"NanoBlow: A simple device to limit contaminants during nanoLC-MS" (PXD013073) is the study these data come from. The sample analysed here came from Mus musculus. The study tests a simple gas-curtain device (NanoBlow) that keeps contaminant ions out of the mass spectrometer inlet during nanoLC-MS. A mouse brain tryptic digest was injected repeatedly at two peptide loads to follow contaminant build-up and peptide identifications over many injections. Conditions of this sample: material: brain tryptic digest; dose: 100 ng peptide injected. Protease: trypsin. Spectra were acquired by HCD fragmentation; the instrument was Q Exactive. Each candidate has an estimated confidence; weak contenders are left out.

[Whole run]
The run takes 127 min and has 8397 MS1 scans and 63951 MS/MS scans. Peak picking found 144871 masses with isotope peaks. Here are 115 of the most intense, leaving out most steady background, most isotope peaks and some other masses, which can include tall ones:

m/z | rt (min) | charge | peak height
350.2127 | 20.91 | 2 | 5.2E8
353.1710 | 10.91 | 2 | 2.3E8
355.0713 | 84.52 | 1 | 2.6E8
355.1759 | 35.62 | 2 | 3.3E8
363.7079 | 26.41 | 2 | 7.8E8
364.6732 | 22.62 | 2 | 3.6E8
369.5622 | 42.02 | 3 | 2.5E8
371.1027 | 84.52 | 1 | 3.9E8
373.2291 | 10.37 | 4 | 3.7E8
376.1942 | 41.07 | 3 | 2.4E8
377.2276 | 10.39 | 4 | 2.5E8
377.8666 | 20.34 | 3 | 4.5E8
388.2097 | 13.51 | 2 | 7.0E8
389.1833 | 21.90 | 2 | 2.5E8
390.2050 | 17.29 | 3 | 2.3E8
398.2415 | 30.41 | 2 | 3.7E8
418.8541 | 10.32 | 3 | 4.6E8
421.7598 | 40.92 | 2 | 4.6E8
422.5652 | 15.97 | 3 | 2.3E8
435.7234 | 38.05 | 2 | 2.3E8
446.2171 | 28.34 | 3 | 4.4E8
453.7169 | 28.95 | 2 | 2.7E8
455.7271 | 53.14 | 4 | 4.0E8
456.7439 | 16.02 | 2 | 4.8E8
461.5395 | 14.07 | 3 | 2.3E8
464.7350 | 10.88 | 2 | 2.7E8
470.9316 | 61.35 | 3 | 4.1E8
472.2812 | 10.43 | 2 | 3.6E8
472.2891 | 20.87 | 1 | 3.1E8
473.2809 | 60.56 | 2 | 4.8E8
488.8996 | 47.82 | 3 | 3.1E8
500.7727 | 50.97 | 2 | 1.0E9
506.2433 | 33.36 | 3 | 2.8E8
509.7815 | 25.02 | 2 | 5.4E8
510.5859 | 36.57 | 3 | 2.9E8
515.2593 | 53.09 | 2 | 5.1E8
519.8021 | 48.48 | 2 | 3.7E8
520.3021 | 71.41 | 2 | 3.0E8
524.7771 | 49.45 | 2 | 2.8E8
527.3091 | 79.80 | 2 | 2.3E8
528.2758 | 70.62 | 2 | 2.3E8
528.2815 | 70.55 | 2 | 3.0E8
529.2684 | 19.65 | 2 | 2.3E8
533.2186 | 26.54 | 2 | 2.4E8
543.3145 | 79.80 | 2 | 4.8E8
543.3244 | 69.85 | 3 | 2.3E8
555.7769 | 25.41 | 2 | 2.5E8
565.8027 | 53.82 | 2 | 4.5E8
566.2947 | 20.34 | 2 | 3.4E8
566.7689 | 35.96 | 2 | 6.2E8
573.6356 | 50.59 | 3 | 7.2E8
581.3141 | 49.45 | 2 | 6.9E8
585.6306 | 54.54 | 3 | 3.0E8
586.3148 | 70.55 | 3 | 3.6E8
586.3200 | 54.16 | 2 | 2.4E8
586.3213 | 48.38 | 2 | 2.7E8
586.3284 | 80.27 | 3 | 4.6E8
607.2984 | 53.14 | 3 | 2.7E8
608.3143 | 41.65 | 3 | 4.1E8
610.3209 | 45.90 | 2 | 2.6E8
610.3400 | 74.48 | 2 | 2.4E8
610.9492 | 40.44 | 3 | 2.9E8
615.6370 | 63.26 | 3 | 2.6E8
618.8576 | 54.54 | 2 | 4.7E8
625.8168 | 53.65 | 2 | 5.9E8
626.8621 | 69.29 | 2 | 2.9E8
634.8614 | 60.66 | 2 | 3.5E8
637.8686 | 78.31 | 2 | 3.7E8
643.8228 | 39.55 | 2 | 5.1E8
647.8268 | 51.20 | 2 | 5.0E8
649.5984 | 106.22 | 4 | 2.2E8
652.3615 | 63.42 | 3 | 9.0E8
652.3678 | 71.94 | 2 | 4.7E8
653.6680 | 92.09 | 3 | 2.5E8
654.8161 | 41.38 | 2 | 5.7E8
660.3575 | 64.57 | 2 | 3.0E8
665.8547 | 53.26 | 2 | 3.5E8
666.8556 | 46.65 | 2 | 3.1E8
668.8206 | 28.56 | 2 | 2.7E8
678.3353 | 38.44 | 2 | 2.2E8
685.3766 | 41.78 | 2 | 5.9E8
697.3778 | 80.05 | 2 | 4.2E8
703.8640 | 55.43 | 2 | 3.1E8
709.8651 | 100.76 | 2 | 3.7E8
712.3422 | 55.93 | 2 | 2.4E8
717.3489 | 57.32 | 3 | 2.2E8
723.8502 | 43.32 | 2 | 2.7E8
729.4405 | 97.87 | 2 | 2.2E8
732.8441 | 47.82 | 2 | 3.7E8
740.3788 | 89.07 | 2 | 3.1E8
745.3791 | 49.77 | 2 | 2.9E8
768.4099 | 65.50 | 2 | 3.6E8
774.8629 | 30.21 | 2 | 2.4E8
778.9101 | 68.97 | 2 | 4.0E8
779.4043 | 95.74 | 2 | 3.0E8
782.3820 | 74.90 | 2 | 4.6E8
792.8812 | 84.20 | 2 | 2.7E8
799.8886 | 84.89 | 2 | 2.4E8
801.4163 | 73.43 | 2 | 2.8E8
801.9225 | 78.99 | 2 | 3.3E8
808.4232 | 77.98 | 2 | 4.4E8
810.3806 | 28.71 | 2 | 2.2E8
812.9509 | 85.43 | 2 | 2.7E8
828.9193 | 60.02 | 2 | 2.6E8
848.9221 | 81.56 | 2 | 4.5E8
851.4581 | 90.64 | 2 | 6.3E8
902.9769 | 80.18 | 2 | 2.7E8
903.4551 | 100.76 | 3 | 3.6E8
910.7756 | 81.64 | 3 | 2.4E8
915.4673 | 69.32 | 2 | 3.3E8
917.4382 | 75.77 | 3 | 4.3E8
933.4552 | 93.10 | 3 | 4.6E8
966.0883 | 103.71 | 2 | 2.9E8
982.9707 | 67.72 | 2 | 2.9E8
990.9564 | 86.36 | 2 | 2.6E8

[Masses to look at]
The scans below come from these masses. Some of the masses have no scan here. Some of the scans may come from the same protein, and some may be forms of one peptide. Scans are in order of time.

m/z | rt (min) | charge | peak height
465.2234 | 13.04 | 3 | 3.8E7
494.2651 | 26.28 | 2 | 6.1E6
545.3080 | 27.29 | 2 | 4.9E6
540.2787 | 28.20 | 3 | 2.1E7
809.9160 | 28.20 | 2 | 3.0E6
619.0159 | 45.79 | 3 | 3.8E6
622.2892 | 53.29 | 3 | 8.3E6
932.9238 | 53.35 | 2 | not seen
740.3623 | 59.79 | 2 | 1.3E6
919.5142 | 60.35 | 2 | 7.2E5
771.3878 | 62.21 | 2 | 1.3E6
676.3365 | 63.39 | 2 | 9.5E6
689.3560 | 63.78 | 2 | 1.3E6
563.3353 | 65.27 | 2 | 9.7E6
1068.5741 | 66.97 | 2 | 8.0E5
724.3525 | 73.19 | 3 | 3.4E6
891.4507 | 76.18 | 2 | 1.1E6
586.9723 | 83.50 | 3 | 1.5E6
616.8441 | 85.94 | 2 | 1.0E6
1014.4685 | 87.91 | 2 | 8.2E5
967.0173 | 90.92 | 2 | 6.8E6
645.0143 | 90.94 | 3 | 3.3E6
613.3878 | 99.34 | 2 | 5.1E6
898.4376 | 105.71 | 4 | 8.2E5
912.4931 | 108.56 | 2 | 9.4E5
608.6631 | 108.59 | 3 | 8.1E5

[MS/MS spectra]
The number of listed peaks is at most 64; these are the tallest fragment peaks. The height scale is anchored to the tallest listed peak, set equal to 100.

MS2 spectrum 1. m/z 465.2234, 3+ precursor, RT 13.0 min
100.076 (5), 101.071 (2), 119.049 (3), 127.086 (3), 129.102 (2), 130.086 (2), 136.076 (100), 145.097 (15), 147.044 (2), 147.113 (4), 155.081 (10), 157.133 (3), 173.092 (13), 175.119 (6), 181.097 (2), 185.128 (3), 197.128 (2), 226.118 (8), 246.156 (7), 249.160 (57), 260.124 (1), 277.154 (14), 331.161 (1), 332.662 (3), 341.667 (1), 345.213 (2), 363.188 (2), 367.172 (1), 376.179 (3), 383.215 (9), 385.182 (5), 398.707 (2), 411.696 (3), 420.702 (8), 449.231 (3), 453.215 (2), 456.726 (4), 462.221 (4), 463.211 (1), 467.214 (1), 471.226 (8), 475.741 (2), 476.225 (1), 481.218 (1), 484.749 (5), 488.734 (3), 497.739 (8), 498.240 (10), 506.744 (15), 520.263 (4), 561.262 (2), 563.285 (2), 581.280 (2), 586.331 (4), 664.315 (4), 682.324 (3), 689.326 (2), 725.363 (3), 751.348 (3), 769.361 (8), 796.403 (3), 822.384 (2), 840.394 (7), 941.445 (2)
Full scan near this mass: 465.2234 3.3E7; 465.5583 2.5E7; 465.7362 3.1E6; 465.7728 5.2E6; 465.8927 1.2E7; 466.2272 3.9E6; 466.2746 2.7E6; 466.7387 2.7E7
Fragment assignments: nothing assigned
Interpretation: unassigned

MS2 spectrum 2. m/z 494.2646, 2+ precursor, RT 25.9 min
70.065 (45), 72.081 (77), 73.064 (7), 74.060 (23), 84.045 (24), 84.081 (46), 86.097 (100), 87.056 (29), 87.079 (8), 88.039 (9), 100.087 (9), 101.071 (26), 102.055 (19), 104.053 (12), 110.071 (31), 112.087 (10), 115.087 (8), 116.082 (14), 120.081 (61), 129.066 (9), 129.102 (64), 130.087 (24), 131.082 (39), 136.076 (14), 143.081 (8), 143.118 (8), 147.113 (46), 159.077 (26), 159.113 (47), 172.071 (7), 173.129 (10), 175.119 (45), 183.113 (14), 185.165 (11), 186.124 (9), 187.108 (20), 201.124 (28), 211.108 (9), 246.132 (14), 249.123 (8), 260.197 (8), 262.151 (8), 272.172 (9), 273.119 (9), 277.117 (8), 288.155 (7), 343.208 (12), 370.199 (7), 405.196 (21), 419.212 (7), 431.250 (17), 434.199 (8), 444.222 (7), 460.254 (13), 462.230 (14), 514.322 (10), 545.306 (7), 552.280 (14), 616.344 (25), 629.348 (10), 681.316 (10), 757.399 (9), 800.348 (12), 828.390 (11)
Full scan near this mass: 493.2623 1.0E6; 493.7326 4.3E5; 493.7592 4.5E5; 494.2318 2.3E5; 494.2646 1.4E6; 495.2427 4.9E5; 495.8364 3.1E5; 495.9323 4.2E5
Fragment assignments: 72.081 V immonium, 74.060 a1, 84.045 E-H2O immonium, 86.097 L/I immonium, 87.056 N immonium, 101.071 Q immonium, 102.055 E immonium, 112.087 R-NH3 immonium, 131.082 a2, 159.077 b2, 175.119 y1, 273.119 b3, 545.306 y4, 616.344 y5
Interpretation: TGNVAEQLR
P(correct): 99%
Next best: none
From: Prostaglandin reductase 2 (Ptgr2, Q8VDQ1)

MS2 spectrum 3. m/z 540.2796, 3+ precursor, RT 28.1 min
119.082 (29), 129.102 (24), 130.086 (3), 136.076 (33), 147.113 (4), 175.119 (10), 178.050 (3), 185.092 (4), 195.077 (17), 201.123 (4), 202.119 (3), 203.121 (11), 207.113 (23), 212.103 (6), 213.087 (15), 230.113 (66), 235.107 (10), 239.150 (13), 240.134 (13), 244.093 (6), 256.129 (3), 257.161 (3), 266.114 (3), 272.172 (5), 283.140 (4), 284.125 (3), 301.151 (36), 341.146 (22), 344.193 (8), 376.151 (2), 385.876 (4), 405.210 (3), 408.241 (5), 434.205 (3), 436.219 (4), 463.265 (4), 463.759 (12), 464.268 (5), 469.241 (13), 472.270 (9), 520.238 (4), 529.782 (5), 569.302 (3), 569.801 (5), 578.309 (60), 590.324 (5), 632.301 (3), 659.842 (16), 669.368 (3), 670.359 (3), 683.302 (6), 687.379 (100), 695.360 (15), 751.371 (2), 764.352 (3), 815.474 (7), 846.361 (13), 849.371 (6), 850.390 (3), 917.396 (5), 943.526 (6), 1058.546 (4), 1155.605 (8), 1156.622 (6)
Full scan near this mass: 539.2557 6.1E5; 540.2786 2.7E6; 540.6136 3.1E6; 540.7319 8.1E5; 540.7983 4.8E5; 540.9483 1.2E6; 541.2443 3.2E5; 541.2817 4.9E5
Fragment assignments: 136.076 Y immonium, 175.119 y1, 202.119 a2, 207.113 int(AY-CO), 212.103 b2-H2O, 213.087 b2-NH3, 230.113 b2, 235.107 int(AY), 244.093 int(DQ), 256.129 int(PGT), 257.161 int(QK), 283.140 b3-H2O, 284.125 b3-NH3, 301.151 b3, 341.146 int(PDQ), 344.193 y7++, 376.151 int(YPD), 408.241 y8++, 463.265 y9-H2O++, 463.759 y9-NH3++, 469.241 int(PDQK), 472.270 y9++, 529.782 y10++, 569.302 y11-H2O++, 569.801 y11-NH3++, 578.309 y11++, 590.324 y6, 659.842 y12++, 669.368 y7-H2O, 687.379 y7, 695.360 y13++, 815.474 y8, 943.526 y9, 1155.605 y11
Interpretation: TQAYPDQKPGTSGLR
P(correct): 99%
Next best: none
From: Phosphoglucomutase-1 (Pgm1, Q9D0F9)

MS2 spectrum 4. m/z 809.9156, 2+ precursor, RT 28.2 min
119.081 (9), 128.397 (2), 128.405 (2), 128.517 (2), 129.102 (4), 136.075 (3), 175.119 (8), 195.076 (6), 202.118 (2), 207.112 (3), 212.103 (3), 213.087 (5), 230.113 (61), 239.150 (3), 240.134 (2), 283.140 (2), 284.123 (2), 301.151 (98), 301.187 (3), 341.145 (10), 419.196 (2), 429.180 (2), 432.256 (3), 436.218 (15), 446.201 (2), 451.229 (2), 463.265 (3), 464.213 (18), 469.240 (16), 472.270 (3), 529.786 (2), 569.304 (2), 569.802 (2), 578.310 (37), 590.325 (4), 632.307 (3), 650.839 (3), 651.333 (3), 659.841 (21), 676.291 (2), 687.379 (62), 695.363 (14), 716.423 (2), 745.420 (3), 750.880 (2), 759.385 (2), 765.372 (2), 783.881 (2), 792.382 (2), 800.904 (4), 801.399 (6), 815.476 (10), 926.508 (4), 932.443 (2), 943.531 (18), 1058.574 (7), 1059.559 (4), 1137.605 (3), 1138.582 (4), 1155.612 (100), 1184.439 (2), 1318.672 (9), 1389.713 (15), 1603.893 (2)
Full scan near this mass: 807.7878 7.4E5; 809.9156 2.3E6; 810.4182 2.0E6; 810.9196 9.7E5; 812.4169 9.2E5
Same neutral mass as scan 3, at another charge and at about the same time. The peaks in common include that scan's y8, y9, y9++, y10++, y11, y11++, y12++ and y13++.
Fragment assignments: 136.075 Y immonium, 175.119 y1, 202.118 a2, 212.103 b2-H2O, 213.087 b2-NH3, 230.113 b2, 283.140 b3-H2O, 284.123 b3-NH3, 301.151 b3, 341.145 int(PDQ), 432.256 y4, 436.218 a4, 446.201 b4-H2O, 463.265 y9-H2O++, 464.213 b4, 469.240 int(PDQK), 472.270 y9++, 529.786 y10++, 569.304 y11-H2O++, 569.802 y11-NH3++, 578.310 y11++, 590.325 y6, 650.839 y12-H2O++, 651.333 y12-NH3++, 659.841 y12++, 676.291 b6, 687.379 y7, 695.363 y13++, 750.880 y14-NH3++, 759.385 y14++, 800.904 prec-H2O++, 801.399 prec-NH3++, 815.476 y8, 926.508 y9-NH3, 932.443 b8, 943.531 y9, 1137.605 y11-H2O, 1138.582 y11-NH3, 1155.612 y11, 1318.672 y12, 1389.713 y13
Interpretation: TQAYPDQKPGTSGLR
P(correct): 99%
Next best: none
From: Phosphoglucomutase-1 (Pgm1, Q9D0F9)

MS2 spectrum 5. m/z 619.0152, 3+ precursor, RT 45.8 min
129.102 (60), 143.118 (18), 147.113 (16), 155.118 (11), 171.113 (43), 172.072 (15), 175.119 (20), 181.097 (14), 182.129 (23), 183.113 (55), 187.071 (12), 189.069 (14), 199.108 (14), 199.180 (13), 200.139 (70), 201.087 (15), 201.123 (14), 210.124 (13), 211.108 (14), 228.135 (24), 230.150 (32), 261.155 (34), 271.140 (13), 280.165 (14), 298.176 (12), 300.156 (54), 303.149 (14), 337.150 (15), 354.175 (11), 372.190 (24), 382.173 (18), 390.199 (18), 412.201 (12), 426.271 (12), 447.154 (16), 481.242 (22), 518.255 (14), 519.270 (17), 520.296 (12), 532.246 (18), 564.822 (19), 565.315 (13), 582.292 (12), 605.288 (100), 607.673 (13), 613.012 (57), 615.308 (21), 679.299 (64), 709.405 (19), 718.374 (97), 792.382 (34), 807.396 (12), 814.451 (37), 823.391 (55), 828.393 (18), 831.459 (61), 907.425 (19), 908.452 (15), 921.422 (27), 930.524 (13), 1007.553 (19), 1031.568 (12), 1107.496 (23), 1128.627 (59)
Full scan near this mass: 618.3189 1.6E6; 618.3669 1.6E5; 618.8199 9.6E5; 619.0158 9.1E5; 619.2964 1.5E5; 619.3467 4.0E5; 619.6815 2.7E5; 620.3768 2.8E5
Fragment assignments: 129.102 y1-H2O, 147.113 y1, 171.113 int(PT-CO), 172.072 int(GN), 181.097 int(PT-H2O), 183.113 int(VT-H2O), 187.071 int(EG), 199.108 int(PT), 200.139 a2, 201.123 int(VT), 210.124 b2-H2O, 211.108 b2-NH3, 228.135 b2, 230.150 int(TK), 261.155 y3, 271.140 int(VGN), 280.165 int(PTV-H2O), 298.176 int(PTV), 303.149 y6++, 372.190 y4-H2O, 382.173 b4-NH3, 390.199 y4, 426.271 int(VTKP), 481.242 b5-NH3, 518.255 y5, 564.822 y11++, 582.292 b6-NH3, 605.288 y6, 613.012 prec-H2O+++, 709.405 b7-H2O, 718.374 y7, 814.451 y16++, 831.459 y8, 930.524 y9, 1007.553 b10-NH3, 1031.568 y10, 1128.627 y11
Interpretation: QVGNVTKPTVIISQEGGK
P(correct): 99%
Next best: none
From: Fatty acid-binding protein, brain (Fabp7, P51880)

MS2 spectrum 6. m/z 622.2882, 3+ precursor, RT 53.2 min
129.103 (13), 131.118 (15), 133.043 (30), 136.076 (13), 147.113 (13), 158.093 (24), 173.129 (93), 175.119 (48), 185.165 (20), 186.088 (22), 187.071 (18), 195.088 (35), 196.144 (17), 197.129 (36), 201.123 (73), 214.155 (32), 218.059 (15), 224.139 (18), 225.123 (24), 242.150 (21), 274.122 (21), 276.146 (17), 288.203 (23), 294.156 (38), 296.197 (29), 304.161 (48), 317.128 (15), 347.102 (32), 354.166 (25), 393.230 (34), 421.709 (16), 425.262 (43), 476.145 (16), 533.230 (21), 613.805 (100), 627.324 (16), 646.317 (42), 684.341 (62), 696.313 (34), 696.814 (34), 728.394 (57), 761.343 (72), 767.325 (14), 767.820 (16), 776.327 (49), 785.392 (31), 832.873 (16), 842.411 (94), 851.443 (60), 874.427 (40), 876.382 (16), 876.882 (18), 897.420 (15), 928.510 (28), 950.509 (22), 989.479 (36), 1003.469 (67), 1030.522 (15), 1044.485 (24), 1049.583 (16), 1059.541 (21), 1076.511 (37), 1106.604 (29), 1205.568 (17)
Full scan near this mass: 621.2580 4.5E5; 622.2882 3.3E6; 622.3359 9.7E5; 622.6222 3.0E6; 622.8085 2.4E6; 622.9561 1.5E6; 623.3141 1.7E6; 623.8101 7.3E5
Fragment assignments: 133.043 C(cam) immonium, 158.093 y1-NH3, 173.129 a2, 175.119 y1, 201.123 b2, 288.203 y2, 296.197 b3-H2O, 347.102 int(C[+57.0215]GE), 421.709 y8++, 425.262 y3, 476.145 int(C[+57.0215]GEE), 627.324 y5, 684.341 y6, 696.313 y13++, 696.814 y13++ isotope, 767.325 y14-H2O++, 767.820 y14-NH3++, 776.327 y14++, 785.392 y7, 832.873 y15++, 842.411 y8, 876.382 b8, 989.479 y9, 1076.511 y10
Interpretation: LSLC[+57.0215]GEESFGTGSDHIR
P(correct): 99%
Next best: none
From: Phosphoglucomutase-1 (Pgm1, Q9D0F9)

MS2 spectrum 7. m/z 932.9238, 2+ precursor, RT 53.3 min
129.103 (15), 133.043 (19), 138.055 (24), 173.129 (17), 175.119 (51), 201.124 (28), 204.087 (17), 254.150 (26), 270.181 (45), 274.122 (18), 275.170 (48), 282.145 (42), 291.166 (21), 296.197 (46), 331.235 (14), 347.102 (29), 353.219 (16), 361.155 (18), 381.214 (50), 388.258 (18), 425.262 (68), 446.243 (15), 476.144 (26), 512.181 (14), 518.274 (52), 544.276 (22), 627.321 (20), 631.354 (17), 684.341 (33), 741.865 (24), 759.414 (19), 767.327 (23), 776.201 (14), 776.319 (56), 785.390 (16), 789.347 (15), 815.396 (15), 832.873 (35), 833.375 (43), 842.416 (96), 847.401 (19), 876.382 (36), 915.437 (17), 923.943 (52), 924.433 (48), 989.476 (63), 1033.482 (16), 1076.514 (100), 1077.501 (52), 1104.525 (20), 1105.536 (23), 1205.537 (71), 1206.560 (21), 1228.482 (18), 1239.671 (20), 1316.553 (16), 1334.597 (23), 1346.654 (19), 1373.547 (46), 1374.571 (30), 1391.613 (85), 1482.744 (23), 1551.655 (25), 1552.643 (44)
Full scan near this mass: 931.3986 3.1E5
Same neutral mass as scan 6, in a different charge state and at about the same time. Recurring here: scan 6's y5, y6, y7, y8, y9, y10, y14++ and y15++.
Fragment assignments: 133.043 C(cam) immonium, 173.129 a2, 175.119 y1, 201.124 b2, 274.122 int(LC[+57.0215]), 296.197 b3-H2O, 347.102 int(C[+57.0215]GE), 361.155 int(SLC[+57.0215]), 425.262 y3, 476.144 int(C[+57.0215]GEE), 627.321 y5, 684.341 y6, 767.327 y14-H2O++, 776.319 y14++, 785.390 y7, 789.347 b7, 832.873 y15++, 833.375 y15++ isotope, 842.416 y8, 876.382 b8, 989.476 y9, 1076.514 y10, 1334.597 y12, 1391.613 y13, 1551.655 y14
Interpretation: LSLC[+57.0215]GEESFGTGSDHIR
P(correct): 99%
Next best: none
From: Phosphoglucomutase-1 (Pgm1, Q9D0F9)

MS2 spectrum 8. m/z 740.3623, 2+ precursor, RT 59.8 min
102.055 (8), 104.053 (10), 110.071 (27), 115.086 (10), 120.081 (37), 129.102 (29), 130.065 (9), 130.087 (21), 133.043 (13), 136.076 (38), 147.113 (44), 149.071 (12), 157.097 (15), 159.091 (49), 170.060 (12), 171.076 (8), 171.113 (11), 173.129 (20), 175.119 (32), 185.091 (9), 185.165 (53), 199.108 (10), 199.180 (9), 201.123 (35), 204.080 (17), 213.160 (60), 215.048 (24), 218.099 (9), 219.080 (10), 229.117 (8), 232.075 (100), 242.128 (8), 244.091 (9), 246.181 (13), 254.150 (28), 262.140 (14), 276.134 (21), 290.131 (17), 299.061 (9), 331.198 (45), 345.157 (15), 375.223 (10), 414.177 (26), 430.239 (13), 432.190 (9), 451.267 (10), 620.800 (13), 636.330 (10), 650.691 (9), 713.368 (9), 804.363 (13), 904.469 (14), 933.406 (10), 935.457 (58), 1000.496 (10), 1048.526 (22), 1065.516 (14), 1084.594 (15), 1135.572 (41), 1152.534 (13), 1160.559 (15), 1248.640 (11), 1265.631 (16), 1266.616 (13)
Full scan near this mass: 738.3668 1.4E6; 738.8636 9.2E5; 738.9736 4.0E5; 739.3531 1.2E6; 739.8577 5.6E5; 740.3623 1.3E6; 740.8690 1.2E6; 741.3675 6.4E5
Fragment assignments: 102.055 E immonium, 120.081 F immonium, 129.102 y1-H2O, 130.087 y1-NH3, 133.043 C(cam) immonium, 147.113 y1, 204.080 a2, 232.075 b2, 246.181 y2, 345.157 b3, 375.223 y3, 414.177 b4-H2O, 432.190 b4, 636.330 y5, 935.457 y8, 1048.526 y9, 1135.572 y10, 1248.640 y11
Interpretation: AC[+57.0215]ISIGNQNFEVK
P(correct): 90%
Next best: none
From: Dual specificity mitogen-activated protein kinase kinase 6 (Map2k6, P70236)

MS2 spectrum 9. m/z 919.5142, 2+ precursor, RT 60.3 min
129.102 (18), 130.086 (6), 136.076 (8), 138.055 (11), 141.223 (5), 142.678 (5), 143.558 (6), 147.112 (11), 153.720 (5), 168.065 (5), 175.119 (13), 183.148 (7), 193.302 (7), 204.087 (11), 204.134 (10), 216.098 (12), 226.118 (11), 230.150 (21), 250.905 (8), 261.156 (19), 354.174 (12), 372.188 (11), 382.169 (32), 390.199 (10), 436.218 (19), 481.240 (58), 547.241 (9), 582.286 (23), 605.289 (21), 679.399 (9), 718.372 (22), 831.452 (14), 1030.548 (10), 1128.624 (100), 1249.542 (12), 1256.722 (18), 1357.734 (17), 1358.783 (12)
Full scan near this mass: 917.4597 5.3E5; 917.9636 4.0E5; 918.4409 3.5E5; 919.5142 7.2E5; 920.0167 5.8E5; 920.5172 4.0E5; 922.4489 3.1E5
Relative to scan 5, the neutral mass is about 17.01 Da lighter. Recurring here: scan 5's y1, y3, y4, y6, y7, y8 and y11.
Fragment assignments: 129.102 y1-H2O, 130.086 y1-NH3, 147.112 y1, 204.134 y2, 216.098 int(SQ), 230.150 int(TK), 261.156 y3, 354.174 a4, 372.188 y4-H2O, 382.169 b4, 390.199 y4, 481.240 b5, 582.286 b6, 605.289 y6, 718.372 y7, 831.452 y8, 1128.624 y11, 1256.722 y12
Interpretation: [-17.0265]-QVGNVTKPTVIISQEGGK
P(correct): 99%
Next best: none
From: Fatty acid-binding protein, brain (Fabp7, P51880)

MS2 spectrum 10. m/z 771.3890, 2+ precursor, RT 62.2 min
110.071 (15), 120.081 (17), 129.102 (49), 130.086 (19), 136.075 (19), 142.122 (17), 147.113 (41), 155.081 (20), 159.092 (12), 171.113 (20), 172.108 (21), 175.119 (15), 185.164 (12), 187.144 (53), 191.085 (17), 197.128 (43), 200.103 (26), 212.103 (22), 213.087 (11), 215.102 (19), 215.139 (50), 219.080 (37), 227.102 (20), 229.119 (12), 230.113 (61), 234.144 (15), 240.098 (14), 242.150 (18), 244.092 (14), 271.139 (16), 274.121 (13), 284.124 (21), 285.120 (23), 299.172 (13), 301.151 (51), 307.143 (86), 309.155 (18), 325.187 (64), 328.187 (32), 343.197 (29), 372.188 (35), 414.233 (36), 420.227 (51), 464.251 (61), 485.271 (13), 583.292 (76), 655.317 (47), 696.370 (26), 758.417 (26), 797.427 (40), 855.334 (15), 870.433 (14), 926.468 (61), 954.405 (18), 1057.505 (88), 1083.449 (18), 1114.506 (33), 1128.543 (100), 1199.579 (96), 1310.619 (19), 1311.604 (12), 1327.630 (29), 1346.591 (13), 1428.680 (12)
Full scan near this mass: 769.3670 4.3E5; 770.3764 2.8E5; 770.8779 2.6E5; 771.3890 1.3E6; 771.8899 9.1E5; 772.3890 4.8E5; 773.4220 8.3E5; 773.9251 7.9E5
Fragment assignments: 129.102 y1-H2O, 130.086 y1-NH3, 136.075 Y immonium, 147.113 y1, 172.108 int(QA-CO), 187.144 a2, 197.128 b2-H2O, 200.103 int(QA), 212.103 int(TQ-H2O), 215.139 b2, 230.113 int(TQ), 271.139 int(QAA), 274.121 int(LC[+57.0215]), 301.151 int(TQA), 307.143 y2, 325.187 b3-H2O, 343.197 b3, 372.188 int(TQAA), 414.233 b4, 420.227 y3, 485.271 b5, 583.292 y4, 655.317 y11-H2O++, 696.370 y5, 797.427 y6, 926.468 y7, 1057.505 y8, 1128.543 y9, 1199.579 y10, 1310.619 y11-NH3, 1327.630 y11, 1428.680 y12
Interpretation: ITQAAMETIYLC[+57.0215]K
P(correct): 99%
Next best: none
From: Protein RUFY3 (Rufy3, Q9D394)

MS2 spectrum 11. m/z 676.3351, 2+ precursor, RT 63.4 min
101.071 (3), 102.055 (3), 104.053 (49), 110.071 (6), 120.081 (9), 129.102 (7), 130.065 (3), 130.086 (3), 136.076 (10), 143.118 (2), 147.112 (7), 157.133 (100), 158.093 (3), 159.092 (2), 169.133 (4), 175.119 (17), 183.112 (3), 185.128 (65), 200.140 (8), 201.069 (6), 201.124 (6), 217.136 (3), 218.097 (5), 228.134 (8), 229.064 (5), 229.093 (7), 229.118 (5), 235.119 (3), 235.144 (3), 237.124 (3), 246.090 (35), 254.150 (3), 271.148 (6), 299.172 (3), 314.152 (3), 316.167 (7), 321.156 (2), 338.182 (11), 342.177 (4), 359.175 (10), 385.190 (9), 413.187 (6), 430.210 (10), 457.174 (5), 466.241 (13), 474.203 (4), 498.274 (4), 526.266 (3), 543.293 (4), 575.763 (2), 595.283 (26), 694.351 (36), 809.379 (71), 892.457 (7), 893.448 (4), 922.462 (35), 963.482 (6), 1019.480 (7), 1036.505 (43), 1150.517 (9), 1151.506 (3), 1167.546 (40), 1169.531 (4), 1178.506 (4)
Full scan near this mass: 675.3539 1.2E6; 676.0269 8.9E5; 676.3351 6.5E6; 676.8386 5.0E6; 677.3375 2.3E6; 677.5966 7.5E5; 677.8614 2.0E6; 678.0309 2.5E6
Fragment assignments: 101.071 Q immonium, 102.055 E immonium, 104.053 M immonium, 136.076 Y immonium, 157.133 a2, 158.093 y1-NH3, 175.119 y1, 185.128 b2, 200.140 int(NL-CO), 201.124 int(LD-CO), 218.097 int(MN-CO), 228.134 int(NL), 229.118 int(LD), 246.090 int(MN), 316.167 b3, 321.156 y2-NH3, 338.182 y2, 359.175 int(IMN), 413.187 b4-NH3, 430.210 b4, 466.241 y3, 474.203 int(MNLD), 526.266 b5-NH3, 543.293 b5, 575.763 y9-NH3++, 595.283 y4, 694.351 y5, 809.379 y6, 922.462 y7, 1019.480 y8-NH3, 1036.505 y8, 1150.517 y9-NH3, 1167.546 y9
Interpretation: AIMNLDVEQYR
P(correct): 99%
Next best: none
From: Glycerol-3-phosphate dehydrogenase, mitochondrial (Gpd2, Q64521)

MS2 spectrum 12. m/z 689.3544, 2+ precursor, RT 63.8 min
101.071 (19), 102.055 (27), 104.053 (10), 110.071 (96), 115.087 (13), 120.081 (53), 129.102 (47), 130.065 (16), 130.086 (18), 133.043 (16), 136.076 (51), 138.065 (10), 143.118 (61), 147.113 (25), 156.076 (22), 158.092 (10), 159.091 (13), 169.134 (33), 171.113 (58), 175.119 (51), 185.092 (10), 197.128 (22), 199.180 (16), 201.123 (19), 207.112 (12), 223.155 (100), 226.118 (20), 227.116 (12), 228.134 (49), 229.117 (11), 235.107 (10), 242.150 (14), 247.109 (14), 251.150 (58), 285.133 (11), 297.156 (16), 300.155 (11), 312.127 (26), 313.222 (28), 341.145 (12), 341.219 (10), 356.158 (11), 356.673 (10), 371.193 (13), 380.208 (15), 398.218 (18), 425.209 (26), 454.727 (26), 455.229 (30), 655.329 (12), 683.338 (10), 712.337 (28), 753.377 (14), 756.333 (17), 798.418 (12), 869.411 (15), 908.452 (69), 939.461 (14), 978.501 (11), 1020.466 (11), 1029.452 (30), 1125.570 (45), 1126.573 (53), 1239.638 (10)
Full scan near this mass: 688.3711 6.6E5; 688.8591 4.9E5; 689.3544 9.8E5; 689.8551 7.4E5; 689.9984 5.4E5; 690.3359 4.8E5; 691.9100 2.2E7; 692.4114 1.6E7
Fragment assignments: 101.071 Q immonium, 102.055 E immonium, 110.071 H immonium, 138.065 y1-H2O, 143.118 a2, 156.076 y1, 171.113 b2, 227.116 y2, 228.134 b3, 242.150 int(AGL), 300.155 int(GLE), 313.222 a4, 341.145 int(PQD), 341.219 b4, 356.158 y3, 371.193 int(AGLE), 454.727 y8++, 455.229 y4, 683.338 y6, 908.452 y8, 1020.466 y9-NH3
Interpretation: VAGLEPQDLVEAH
P(correct): 99%
Next best: none
From: NAD-dependent protein deacetylase sirtuin-2 (Sirt2, Q8VDQ8)

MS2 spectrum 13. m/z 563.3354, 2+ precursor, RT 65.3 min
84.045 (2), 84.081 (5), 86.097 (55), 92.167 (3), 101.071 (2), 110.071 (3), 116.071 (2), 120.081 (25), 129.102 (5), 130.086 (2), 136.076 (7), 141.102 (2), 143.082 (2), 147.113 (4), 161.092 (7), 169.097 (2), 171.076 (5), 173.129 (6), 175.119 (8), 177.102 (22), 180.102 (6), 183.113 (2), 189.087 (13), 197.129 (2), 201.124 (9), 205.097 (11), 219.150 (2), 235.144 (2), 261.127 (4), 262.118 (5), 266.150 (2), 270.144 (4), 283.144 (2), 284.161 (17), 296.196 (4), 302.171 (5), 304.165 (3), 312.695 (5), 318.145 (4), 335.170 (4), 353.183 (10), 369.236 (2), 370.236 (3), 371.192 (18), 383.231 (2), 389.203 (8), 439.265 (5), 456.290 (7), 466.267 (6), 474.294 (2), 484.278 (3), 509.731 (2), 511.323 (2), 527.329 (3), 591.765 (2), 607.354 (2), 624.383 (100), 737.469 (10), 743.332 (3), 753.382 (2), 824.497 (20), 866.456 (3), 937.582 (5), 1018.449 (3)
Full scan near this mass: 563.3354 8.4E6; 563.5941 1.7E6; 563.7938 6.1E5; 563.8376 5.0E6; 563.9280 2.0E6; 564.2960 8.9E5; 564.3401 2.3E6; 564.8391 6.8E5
Fragment assignments: 86.097 L/I immonium, 141.102 int(PA-CO), 161.092 a2, 169.097 int(PA), 171.076 b2-H2O, 173.129 int(SL-CO), 175.119 y1, 183.113 int(SL-H2O), 189.087 b2, 201.124 int(SL), 266.150 int(PAP), 284.161 b3-H2O, 302.171 b3, 312.695 y6++, 369.236 y7++, 371.192 b4-H2O, 389.203 b4, 439.265 y4-NH3, 456.290 y4, 484.278 b5-H2O, 527.329 y5, 607.354 y6-NH3, 624.383 y6, 737.469 y7, 824.497 y8, 937.582 y9
Interpretation: TSLSLPAPAIR
P(correct): 99%
Next best: none
From: Phospholipid phosphatase 3 (Plpp3, Q99JY8)

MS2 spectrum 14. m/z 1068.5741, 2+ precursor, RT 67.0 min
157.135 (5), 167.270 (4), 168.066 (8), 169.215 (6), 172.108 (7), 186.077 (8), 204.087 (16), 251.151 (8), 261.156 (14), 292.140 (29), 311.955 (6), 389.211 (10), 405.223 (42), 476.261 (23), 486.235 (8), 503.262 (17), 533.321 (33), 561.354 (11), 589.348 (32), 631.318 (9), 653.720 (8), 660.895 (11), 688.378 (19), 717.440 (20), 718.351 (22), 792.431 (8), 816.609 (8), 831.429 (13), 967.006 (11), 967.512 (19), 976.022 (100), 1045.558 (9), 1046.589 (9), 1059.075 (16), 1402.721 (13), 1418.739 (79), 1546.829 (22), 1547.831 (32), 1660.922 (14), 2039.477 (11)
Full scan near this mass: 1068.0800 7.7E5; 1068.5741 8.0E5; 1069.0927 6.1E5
Fragment assignments: 157.135 a2, 251.151 int(HL), 261.156 y3, 292.140 int(PGH), 389.211 y4, 405.223 int(LPGH), 476.261 b5, 486.235 y5-NH3, 503.262 y5, 533.321 int(PGHLK), 561.354 a6, 589.348 b6, 631.318 y6, 717.440 b7, 718.351 y7, 831.429 y8, 967.006 y18-H2O++, 967.512 y18-NH3++, 976.022 y18++, 1045.558 y10, 1059.075 prec-H2O++, 1418.739 y13, 1546.829 y14, 1547.831 y14 isotope
Interpretation: ALPGHLKPFETLLSQNQGGK picked at isotope +1
P(correct): 80%
Next best: other (20%)
From: Glutathione S-transferase P 1 (Gstp1, P19157) (or a close relative), if the peptide is right

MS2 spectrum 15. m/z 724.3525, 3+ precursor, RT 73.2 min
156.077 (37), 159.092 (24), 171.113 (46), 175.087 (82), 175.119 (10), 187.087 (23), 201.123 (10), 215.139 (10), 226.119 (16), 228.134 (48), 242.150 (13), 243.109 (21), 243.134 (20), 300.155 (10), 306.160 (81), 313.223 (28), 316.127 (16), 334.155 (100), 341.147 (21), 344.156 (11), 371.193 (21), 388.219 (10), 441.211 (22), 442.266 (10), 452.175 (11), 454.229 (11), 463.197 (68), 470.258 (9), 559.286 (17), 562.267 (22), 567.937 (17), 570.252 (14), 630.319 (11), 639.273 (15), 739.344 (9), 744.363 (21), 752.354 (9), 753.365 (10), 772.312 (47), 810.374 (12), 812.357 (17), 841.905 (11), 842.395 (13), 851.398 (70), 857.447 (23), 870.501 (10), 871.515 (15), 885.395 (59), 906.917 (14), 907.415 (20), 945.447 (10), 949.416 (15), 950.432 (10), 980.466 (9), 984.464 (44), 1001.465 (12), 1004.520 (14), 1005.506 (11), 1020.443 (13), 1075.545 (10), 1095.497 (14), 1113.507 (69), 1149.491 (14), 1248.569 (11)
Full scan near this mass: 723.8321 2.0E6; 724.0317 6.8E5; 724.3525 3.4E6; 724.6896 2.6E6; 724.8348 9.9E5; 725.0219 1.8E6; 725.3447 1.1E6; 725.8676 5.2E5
Against scan 12, this peptide measures about 793.34 Da heavier. The peaks in common include scan 12's b2, b3 and y1. Moved by the same mass, divided by the ion's charge: scan 12's y3 to 1149.491 (y10 here), y4 to 1248.569 (y11 here), y8++ to 851.398 (y15++ here).
Fragment assignments: 156.077 y1, 171.113 b2, 228.134 b3, 242.150 int(AGL), 243.109 y2, 300.155 int(GLE), 341.147 int(PQD), 344.156 y3, 371.193 int(AGLE), 442.266 a5, 454.229 int(PQDL), 470.258 b5, 812.357 y7, 842.395 y15-H2O++, 851.398 y15++, 906.917 y16-H2O++, 907.415 y16-H2O++ isotope, 949.416 y8, 1149.491 y10, 1248.569 y11
Interpretation: VAGLEPQDLVEAHGTFYTSH
P(correct): 99%
Next best: none
From: NAD-dependent protein deacetylase sirtuin-2 (Sirt2, Q8VDQ8)

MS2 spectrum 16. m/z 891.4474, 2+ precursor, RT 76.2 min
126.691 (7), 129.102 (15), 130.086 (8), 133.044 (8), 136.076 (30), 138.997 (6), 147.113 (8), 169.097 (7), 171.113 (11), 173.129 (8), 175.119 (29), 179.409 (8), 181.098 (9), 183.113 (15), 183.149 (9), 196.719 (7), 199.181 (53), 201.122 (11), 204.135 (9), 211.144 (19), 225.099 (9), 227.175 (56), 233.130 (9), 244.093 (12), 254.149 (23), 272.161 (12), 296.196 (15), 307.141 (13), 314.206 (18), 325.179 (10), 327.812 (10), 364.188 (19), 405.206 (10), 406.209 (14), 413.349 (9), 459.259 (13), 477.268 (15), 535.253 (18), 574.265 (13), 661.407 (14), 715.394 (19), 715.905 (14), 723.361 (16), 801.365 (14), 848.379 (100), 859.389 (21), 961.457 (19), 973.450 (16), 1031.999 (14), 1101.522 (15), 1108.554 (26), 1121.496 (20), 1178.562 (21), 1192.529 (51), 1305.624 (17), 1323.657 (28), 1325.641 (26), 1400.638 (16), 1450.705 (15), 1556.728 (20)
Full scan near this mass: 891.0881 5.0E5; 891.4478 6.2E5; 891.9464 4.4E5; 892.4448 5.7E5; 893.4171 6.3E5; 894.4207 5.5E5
Fragment assignments: 129.102 y1-H2O, 130.086 y1-NH3, 133.044 C(cam) immonium, 136.076 Y immonium, 147.113 y1, 173.129 int(IS-CO), 183.113 int(IS-H2O), 183.149 int(IP-CO), 199.181 a2, 201.122 int(IS), 211.144 int(IP), 227.175 b2, 296.196 b3-H2O, 307.141 y2, 314.206 b3, 364.188 int(ISY), 406.209 y3, 459.259 b4-H2O, 477.268 b4, 535.253 y4, 848.379 y7, 961.457 y8, 1121.496 y9, 1192.529 y10, 1305.624 y11
Interpretation: LISYLAC[+57.0215]IPSEEVC[+57.0215]K
P(correct): 99%
Next best: none
From: Triple functional domain protein (Trio, Q0KL02)

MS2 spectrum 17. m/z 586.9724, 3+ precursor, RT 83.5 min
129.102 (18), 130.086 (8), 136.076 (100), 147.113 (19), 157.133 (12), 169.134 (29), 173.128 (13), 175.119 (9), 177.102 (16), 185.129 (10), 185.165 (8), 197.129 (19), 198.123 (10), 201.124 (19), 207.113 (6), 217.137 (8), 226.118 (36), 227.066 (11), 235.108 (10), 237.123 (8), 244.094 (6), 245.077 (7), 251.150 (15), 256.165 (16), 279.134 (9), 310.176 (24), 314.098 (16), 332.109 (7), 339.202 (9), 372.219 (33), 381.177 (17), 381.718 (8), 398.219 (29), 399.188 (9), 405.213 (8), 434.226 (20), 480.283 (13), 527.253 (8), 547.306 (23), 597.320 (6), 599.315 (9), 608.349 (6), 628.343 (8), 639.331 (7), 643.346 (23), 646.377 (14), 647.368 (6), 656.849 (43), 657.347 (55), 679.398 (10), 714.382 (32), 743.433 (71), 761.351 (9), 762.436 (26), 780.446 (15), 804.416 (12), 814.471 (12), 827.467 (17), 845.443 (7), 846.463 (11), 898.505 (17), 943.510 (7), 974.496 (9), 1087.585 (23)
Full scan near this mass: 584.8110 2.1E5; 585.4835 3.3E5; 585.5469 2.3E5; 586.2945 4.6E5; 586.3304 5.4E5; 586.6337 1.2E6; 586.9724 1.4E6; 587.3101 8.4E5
Fragment assignments: 129.102 y1-H2O, 130.086 y1-NH3, 147.113 y1, 227.066 b2-H2O, 245.077 b2, 314.098 b3-H2O, 332.109 b3, 599.315 y10-H2O++, 656.849 y11++, 657.347 y11++ isotope, 974.496 y8, 1087.585 y9
Interpretation: EDSIPQLEDVSHFLK picked at isotope +2
P(correct): 90%
Next best: none
From: Tyrosine 3-monooxygenase (Th, P24529)

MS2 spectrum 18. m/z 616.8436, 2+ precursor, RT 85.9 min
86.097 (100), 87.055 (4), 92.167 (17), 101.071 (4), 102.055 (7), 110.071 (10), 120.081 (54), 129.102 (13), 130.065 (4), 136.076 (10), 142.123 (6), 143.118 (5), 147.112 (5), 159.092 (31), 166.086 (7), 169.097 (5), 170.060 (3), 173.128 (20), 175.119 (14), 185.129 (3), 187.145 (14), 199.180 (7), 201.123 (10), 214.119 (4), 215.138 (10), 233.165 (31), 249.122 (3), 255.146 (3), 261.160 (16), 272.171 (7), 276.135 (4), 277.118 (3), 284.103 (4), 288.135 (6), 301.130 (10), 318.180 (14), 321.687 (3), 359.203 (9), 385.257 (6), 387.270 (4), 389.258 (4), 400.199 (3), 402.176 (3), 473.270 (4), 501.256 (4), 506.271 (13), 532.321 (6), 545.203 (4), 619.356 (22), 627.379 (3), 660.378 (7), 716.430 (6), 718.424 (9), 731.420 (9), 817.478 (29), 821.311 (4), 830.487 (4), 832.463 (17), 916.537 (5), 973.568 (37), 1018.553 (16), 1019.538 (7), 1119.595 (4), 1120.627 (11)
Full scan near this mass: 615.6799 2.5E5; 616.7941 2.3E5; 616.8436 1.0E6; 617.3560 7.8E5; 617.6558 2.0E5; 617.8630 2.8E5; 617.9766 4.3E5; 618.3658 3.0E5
Fragment assignments: 86.097 L/I immonium, 87.055 N immonium, 120.081 F immonium, 159.092 W immonium, 175.119 y1, 187.145 a2, 214.119 int(NV), 215.138 b2, 255.146 y2-NH3, 272.171 y2, 288.135 int(TW), 301.130 int(WN), 359.203 y3, 400.199 int(WNV), 402.176 int(TWN), 506.271 y4, 619.356 y5, 718.424 y6, 832.463 y7, 1018.553 y8, 1119.595 y9
Interpretation: ITWNVLFSPR
P(correct): 99%
Next best: none
From: BTB/POZ domain-containing protein 17 (Btbd17, Q9DB72)
Probable co-eluting peptide: IFGVTTLDIVR, charge 2, m/z 617.36; its peaks: 261.160 b2, 318.180 b3, 387.270 y3, 716.430 y6, 817.478 y7, 973.568 y9

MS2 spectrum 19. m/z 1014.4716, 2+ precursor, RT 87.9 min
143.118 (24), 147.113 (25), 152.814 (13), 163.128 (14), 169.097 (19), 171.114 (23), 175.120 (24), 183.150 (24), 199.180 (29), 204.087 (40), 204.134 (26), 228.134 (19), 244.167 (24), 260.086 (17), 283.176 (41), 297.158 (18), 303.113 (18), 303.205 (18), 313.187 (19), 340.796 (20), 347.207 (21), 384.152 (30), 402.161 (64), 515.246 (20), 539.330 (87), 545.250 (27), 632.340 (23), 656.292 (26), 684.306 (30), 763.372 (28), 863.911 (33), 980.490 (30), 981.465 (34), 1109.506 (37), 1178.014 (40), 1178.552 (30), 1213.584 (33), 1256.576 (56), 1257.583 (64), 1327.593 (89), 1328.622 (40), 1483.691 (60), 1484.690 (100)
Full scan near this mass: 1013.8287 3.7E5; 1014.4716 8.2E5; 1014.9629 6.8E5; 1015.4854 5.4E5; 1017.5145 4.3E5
Fragment assignments: 143.118 a2, 147.113 y1, 171.114 b2, 204.134 y2, 228.134 int(GVA), 303.113 int(NMG), 303.205 y3, 632.340 y7, 684.306 b7-NH3, 763.372 y8, 981.465 y10, 1109.506 y11, 1256.576 y12, 1257.583 y12 isotope, 1327.593 y13, 1483.691 y15, 1484.690 y15 isotope
Interpretation: GLENMGVAFQSMMTGGNVGK
P(correct): 99%
Next best: none
From: Prostaglandin reductase 2 (Ptgr2, Q8VDQ1)

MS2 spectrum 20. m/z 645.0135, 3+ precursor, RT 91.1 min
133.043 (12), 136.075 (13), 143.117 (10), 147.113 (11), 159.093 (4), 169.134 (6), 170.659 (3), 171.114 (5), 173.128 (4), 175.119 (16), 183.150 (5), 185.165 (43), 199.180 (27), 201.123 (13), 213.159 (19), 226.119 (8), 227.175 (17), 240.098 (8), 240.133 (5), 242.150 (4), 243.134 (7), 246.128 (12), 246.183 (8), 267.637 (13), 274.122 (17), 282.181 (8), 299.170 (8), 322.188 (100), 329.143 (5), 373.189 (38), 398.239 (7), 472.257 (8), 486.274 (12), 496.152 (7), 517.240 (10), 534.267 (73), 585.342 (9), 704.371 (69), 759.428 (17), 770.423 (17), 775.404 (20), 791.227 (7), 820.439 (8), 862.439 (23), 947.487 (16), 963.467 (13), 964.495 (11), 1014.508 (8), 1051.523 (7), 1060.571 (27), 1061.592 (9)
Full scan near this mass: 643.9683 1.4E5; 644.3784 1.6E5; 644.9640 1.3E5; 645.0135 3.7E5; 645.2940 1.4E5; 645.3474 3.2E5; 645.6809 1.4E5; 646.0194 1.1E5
Fragment assignments: 133.043 C(cam) immonium, 143.117 int(GI-CO), 171.114 int(GI), 173.128 int(IS-CO), 175.119 y1, 185.165 a2, 201.123 int(IS), 213.159 b2, 242.150 int(AGI), 246.128 int(IC[+57.0215]-CO), 267.637 y4++, 274.122 int(IC[+57.0215]), 299.170 int(GAGI), 322.188 y2, 373.189 b3, 486.274 b4, 517.240 y4-NH3, 534.267 y4, 585.342 b5, 704.371 y6, 770.423 b8, 775.404 y7, 862.439 y8
Interpretation: VIC[+57.0215]LVGAGISTSAGIPDFR
P(correct): 99%
Next best: none
From: NAD-dependent protein deacetylase sirtuin-2 (Sirt2, Q8VDQ8)

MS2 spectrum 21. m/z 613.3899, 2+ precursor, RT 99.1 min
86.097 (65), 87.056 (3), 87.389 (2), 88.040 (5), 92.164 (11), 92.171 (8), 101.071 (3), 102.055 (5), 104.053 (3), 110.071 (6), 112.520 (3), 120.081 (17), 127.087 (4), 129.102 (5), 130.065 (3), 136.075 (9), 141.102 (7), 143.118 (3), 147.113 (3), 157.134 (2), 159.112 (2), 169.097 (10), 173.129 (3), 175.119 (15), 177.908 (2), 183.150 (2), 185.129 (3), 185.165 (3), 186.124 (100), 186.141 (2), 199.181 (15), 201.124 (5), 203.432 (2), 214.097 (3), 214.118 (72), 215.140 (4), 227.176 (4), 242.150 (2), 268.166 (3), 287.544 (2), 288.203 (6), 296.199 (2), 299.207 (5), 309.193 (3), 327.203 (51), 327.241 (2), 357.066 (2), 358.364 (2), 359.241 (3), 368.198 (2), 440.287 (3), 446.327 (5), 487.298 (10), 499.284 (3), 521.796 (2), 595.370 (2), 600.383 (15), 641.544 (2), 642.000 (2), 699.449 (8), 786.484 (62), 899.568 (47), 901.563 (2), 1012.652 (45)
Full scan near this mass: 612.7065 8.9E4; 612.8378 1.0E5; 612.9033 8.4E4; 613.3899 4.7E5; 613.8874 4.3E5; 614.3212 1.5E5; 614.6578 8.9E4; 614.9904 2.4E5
Fragment assignments: 86.097 L/I immonium, 87.056 a1, 101.071 Q immonium, 157.134 int(AI-CO), 173.129 int(IS-CO), 175.119 y1, 185.129 int(AI), 186.124 a2, 199.181 int(LI-CO), 201.124 int(IS), 214.118 b2, 227.176 int(LI), 242.150 int(LQ), 288.203 y2, 299.207 a3, 309.193 b3-H2O, 327.203 b3, 359.241 y3, 440.287 b4, 487.298 y4, 600.383 y5, 699.449 y6, 786.484 y7, 899.568 y8, 1012.652 y9
Interpretation: NVLISVLQAIR
P(correct): 99%
Next best: none
From: Cytoplasmic FMR1-interacting protein 2 (Cyfip2, Q5SQX6)

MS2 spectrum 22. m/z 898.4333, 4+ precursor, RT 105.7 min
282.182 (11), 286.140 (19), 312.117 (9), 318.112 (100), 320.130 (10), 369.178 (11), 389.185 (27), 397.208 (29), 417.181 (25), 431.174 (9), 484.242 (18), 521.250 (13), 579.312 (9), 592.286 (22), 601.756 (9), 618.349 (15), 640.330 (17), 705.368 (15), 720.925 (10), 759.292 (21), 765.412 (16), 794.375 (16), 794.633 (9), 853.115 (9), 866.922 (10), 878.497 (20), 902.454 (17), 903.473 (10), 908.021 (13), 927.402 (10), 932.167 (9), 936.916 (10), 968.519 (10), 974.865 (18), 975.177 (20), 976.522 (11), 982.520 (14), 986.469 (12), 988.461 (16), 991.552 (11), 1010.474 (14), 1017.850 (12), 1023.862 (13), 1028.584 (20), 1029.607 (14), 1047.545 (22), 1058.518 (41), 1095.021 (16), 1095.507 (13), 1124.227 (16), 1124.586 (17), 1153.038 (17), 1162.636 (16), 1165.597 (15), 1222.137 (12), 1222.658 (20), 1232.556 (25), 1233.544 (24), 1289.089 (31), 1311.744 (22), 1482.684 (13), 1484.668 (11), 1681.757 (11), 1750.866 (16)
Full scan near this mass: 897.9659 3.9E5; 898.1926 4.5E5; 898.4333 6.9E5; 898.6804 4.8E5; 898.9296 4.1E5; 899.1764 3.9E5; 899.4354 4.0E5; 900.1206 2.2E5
Fragment assignments: 318.112 b3, 389.185 a4, 417.181 b4, 866.922 y15++, 903.473 y9, 1010.474 y18++, 1095.507 y20++, 1153.038 y21++, 1482.684 y27++
Interpretation: MGEVPLADSILC[+57.0215]DGLTDAFHNYHMGITAEN[+0.9840]VAK
P(correct): 60%
Next best: other (40%)
From: Acetyl-CoA acetyltransferase, cytosolic (Acat2, Q8CAY6), if the peptide is right

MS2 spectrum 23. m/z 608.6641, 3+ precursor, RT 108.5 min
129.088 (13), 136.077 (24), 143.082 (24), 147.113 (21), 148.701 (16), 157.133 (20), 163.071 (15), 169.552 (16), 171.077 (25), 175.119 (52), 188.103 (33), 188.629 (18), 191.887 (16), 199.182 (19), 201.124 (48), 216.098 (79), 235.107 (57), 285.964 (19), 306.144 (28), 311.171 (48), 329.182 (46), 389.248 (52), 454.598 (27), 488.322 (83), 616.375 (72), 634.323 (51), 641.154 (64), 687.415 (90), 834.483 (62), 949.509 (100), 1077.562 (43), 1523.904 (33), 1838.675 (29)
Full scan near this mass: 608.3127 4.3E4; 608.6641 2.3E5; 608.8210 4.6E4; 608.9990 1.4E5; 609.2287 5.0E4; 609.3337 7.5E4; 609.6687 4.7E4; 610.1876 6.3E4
Fragment assignments: 136.077 Y immonium, 143.082 int(AA), 175.119 y1, 188.103 a2, 201.124 int(VT), 216.098 b2, 235.107 int(YA), 306.144 int(YAA), 311.171 b3-H2O, 329.182 b3, 389.248 y3, 488.322 y4, 616.375 y5, 634.323 b6, 687.415 y6, 834.483 y7, 949.509 y8, 1077.562 y9
Interpretation: NTIYAALQDFAQVTLR
P(correct): 99%
Next best: none
From: Cytoplasmic FMR1-interacting protein 2 (Cyfip2, Q5SQX6)

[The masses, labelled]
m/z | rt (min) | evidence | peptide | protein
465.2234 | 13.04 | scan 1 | unlabelled | -
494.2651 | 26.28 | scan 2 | TGNVAEQLR | Ptgr2
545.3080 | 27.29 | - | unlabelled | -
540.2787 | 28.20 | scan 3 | TQAYPDQKPGTSGLR | Pgm1
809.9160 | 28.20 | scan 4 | TQAYPDQKPGTSGLR | Pgm1
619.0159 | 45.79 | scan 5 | QVGNVTKPTVIISQEGGK | Fabp7
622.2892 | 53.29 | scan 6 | LSLC[+57.0215]GEESFGTGSDHIR | Pgm1
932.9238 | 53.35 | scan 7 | LSLC[+57.0215]GEESFGTGSDHIR | Pgm1
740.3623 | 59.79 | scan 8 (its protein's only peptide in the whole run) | AC[+57.0215]ISIGNQNFEVK | Map2k6 (rests on one peptide)
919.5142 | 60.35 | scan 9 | [-17.0265]-QVGNVTKPTVIISQEGGK | Fabp7
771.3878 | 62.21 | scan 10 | ITQAAMETIYLC[+57.0215]K | Rufy3
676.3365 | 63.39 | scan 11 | AIMNLDVEQYR | Gpd2
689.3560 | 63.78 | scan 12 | VAGLEPQDLVEAH | Sirt2
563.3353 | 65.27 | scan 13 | TSLSLPAPAIR | Plpp3
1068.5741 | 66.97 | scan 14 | ALPGHLKPFETLLSQNQGGK picked at isotope +1 (uncertain) | Gstp1 (or a close relative), if the peptide is right
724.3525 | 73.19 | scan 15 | VAGLEPQDLVEAHGTFYTSH | Sirt2
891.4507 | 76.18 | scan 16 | LISYLAC[+57.0215]IPSEEVC[+57.0215]K | Trio
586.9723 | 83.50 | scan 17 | EDSIPQLEDVSHFLK picked at isotope +2 | Th
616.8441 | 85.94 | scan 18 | ITWNVLFSPR | Btbd17
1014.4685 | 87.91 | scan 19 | GLENMGVAFQSMMTGGNVGK | Ptgr2
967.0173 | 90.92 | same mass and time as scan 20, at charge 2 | VIC[+57.0215]LVGAGISTSAGIPDFR | Sirt2
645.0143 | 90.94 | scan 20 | VIC[+57.0215]LVGAGISTSAGIPDFR | Sirt2
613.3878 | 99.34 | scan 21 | NVLISVLQAIR | Cyfip2
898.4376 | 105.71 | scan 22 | MGEVPLADSILC[+57.0215]DGLTDAFHNYHMGITAEN[+0.9840]VAK (uncertain) | Acat2, if the peptide is right
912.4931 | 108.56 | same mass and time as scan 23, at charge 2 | NTIYAALQDFAQVTLR | Cyfip2
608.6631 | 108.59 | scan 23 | NTIYAALQDFAQVTLR | Cyfip2

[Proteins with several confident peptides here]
- Scans 2 and 19: 2 peptides of Prostaglandin reductase 2 (Ptgr2, Q8VDQ1). These scans cover residues 210-218 and 321-340 of its 351 residues.
- Scans 3, 4, 6 and 7: 2 peptides of Phosphoglucomutase-1 (Pgm1, Q9D0F9). These scans cover residues 9-23 and 371-387 of its 562 residues.
- Scans 12, 15 and 20: 3 peptides of NAD-dependent protein deacetylase sirtuin-2 (Sirt2, Q8VDQ8). These scans cover residues 79-97 and 175-194 of its 389 residues.
- Scans 21 and 23: 2 peptides of Cytoplasmic FMR1-interacting protein 2 (Cyfip2, Q5SQX6). These scans cover residues 477-492 and 504-514 of its 1253 residues.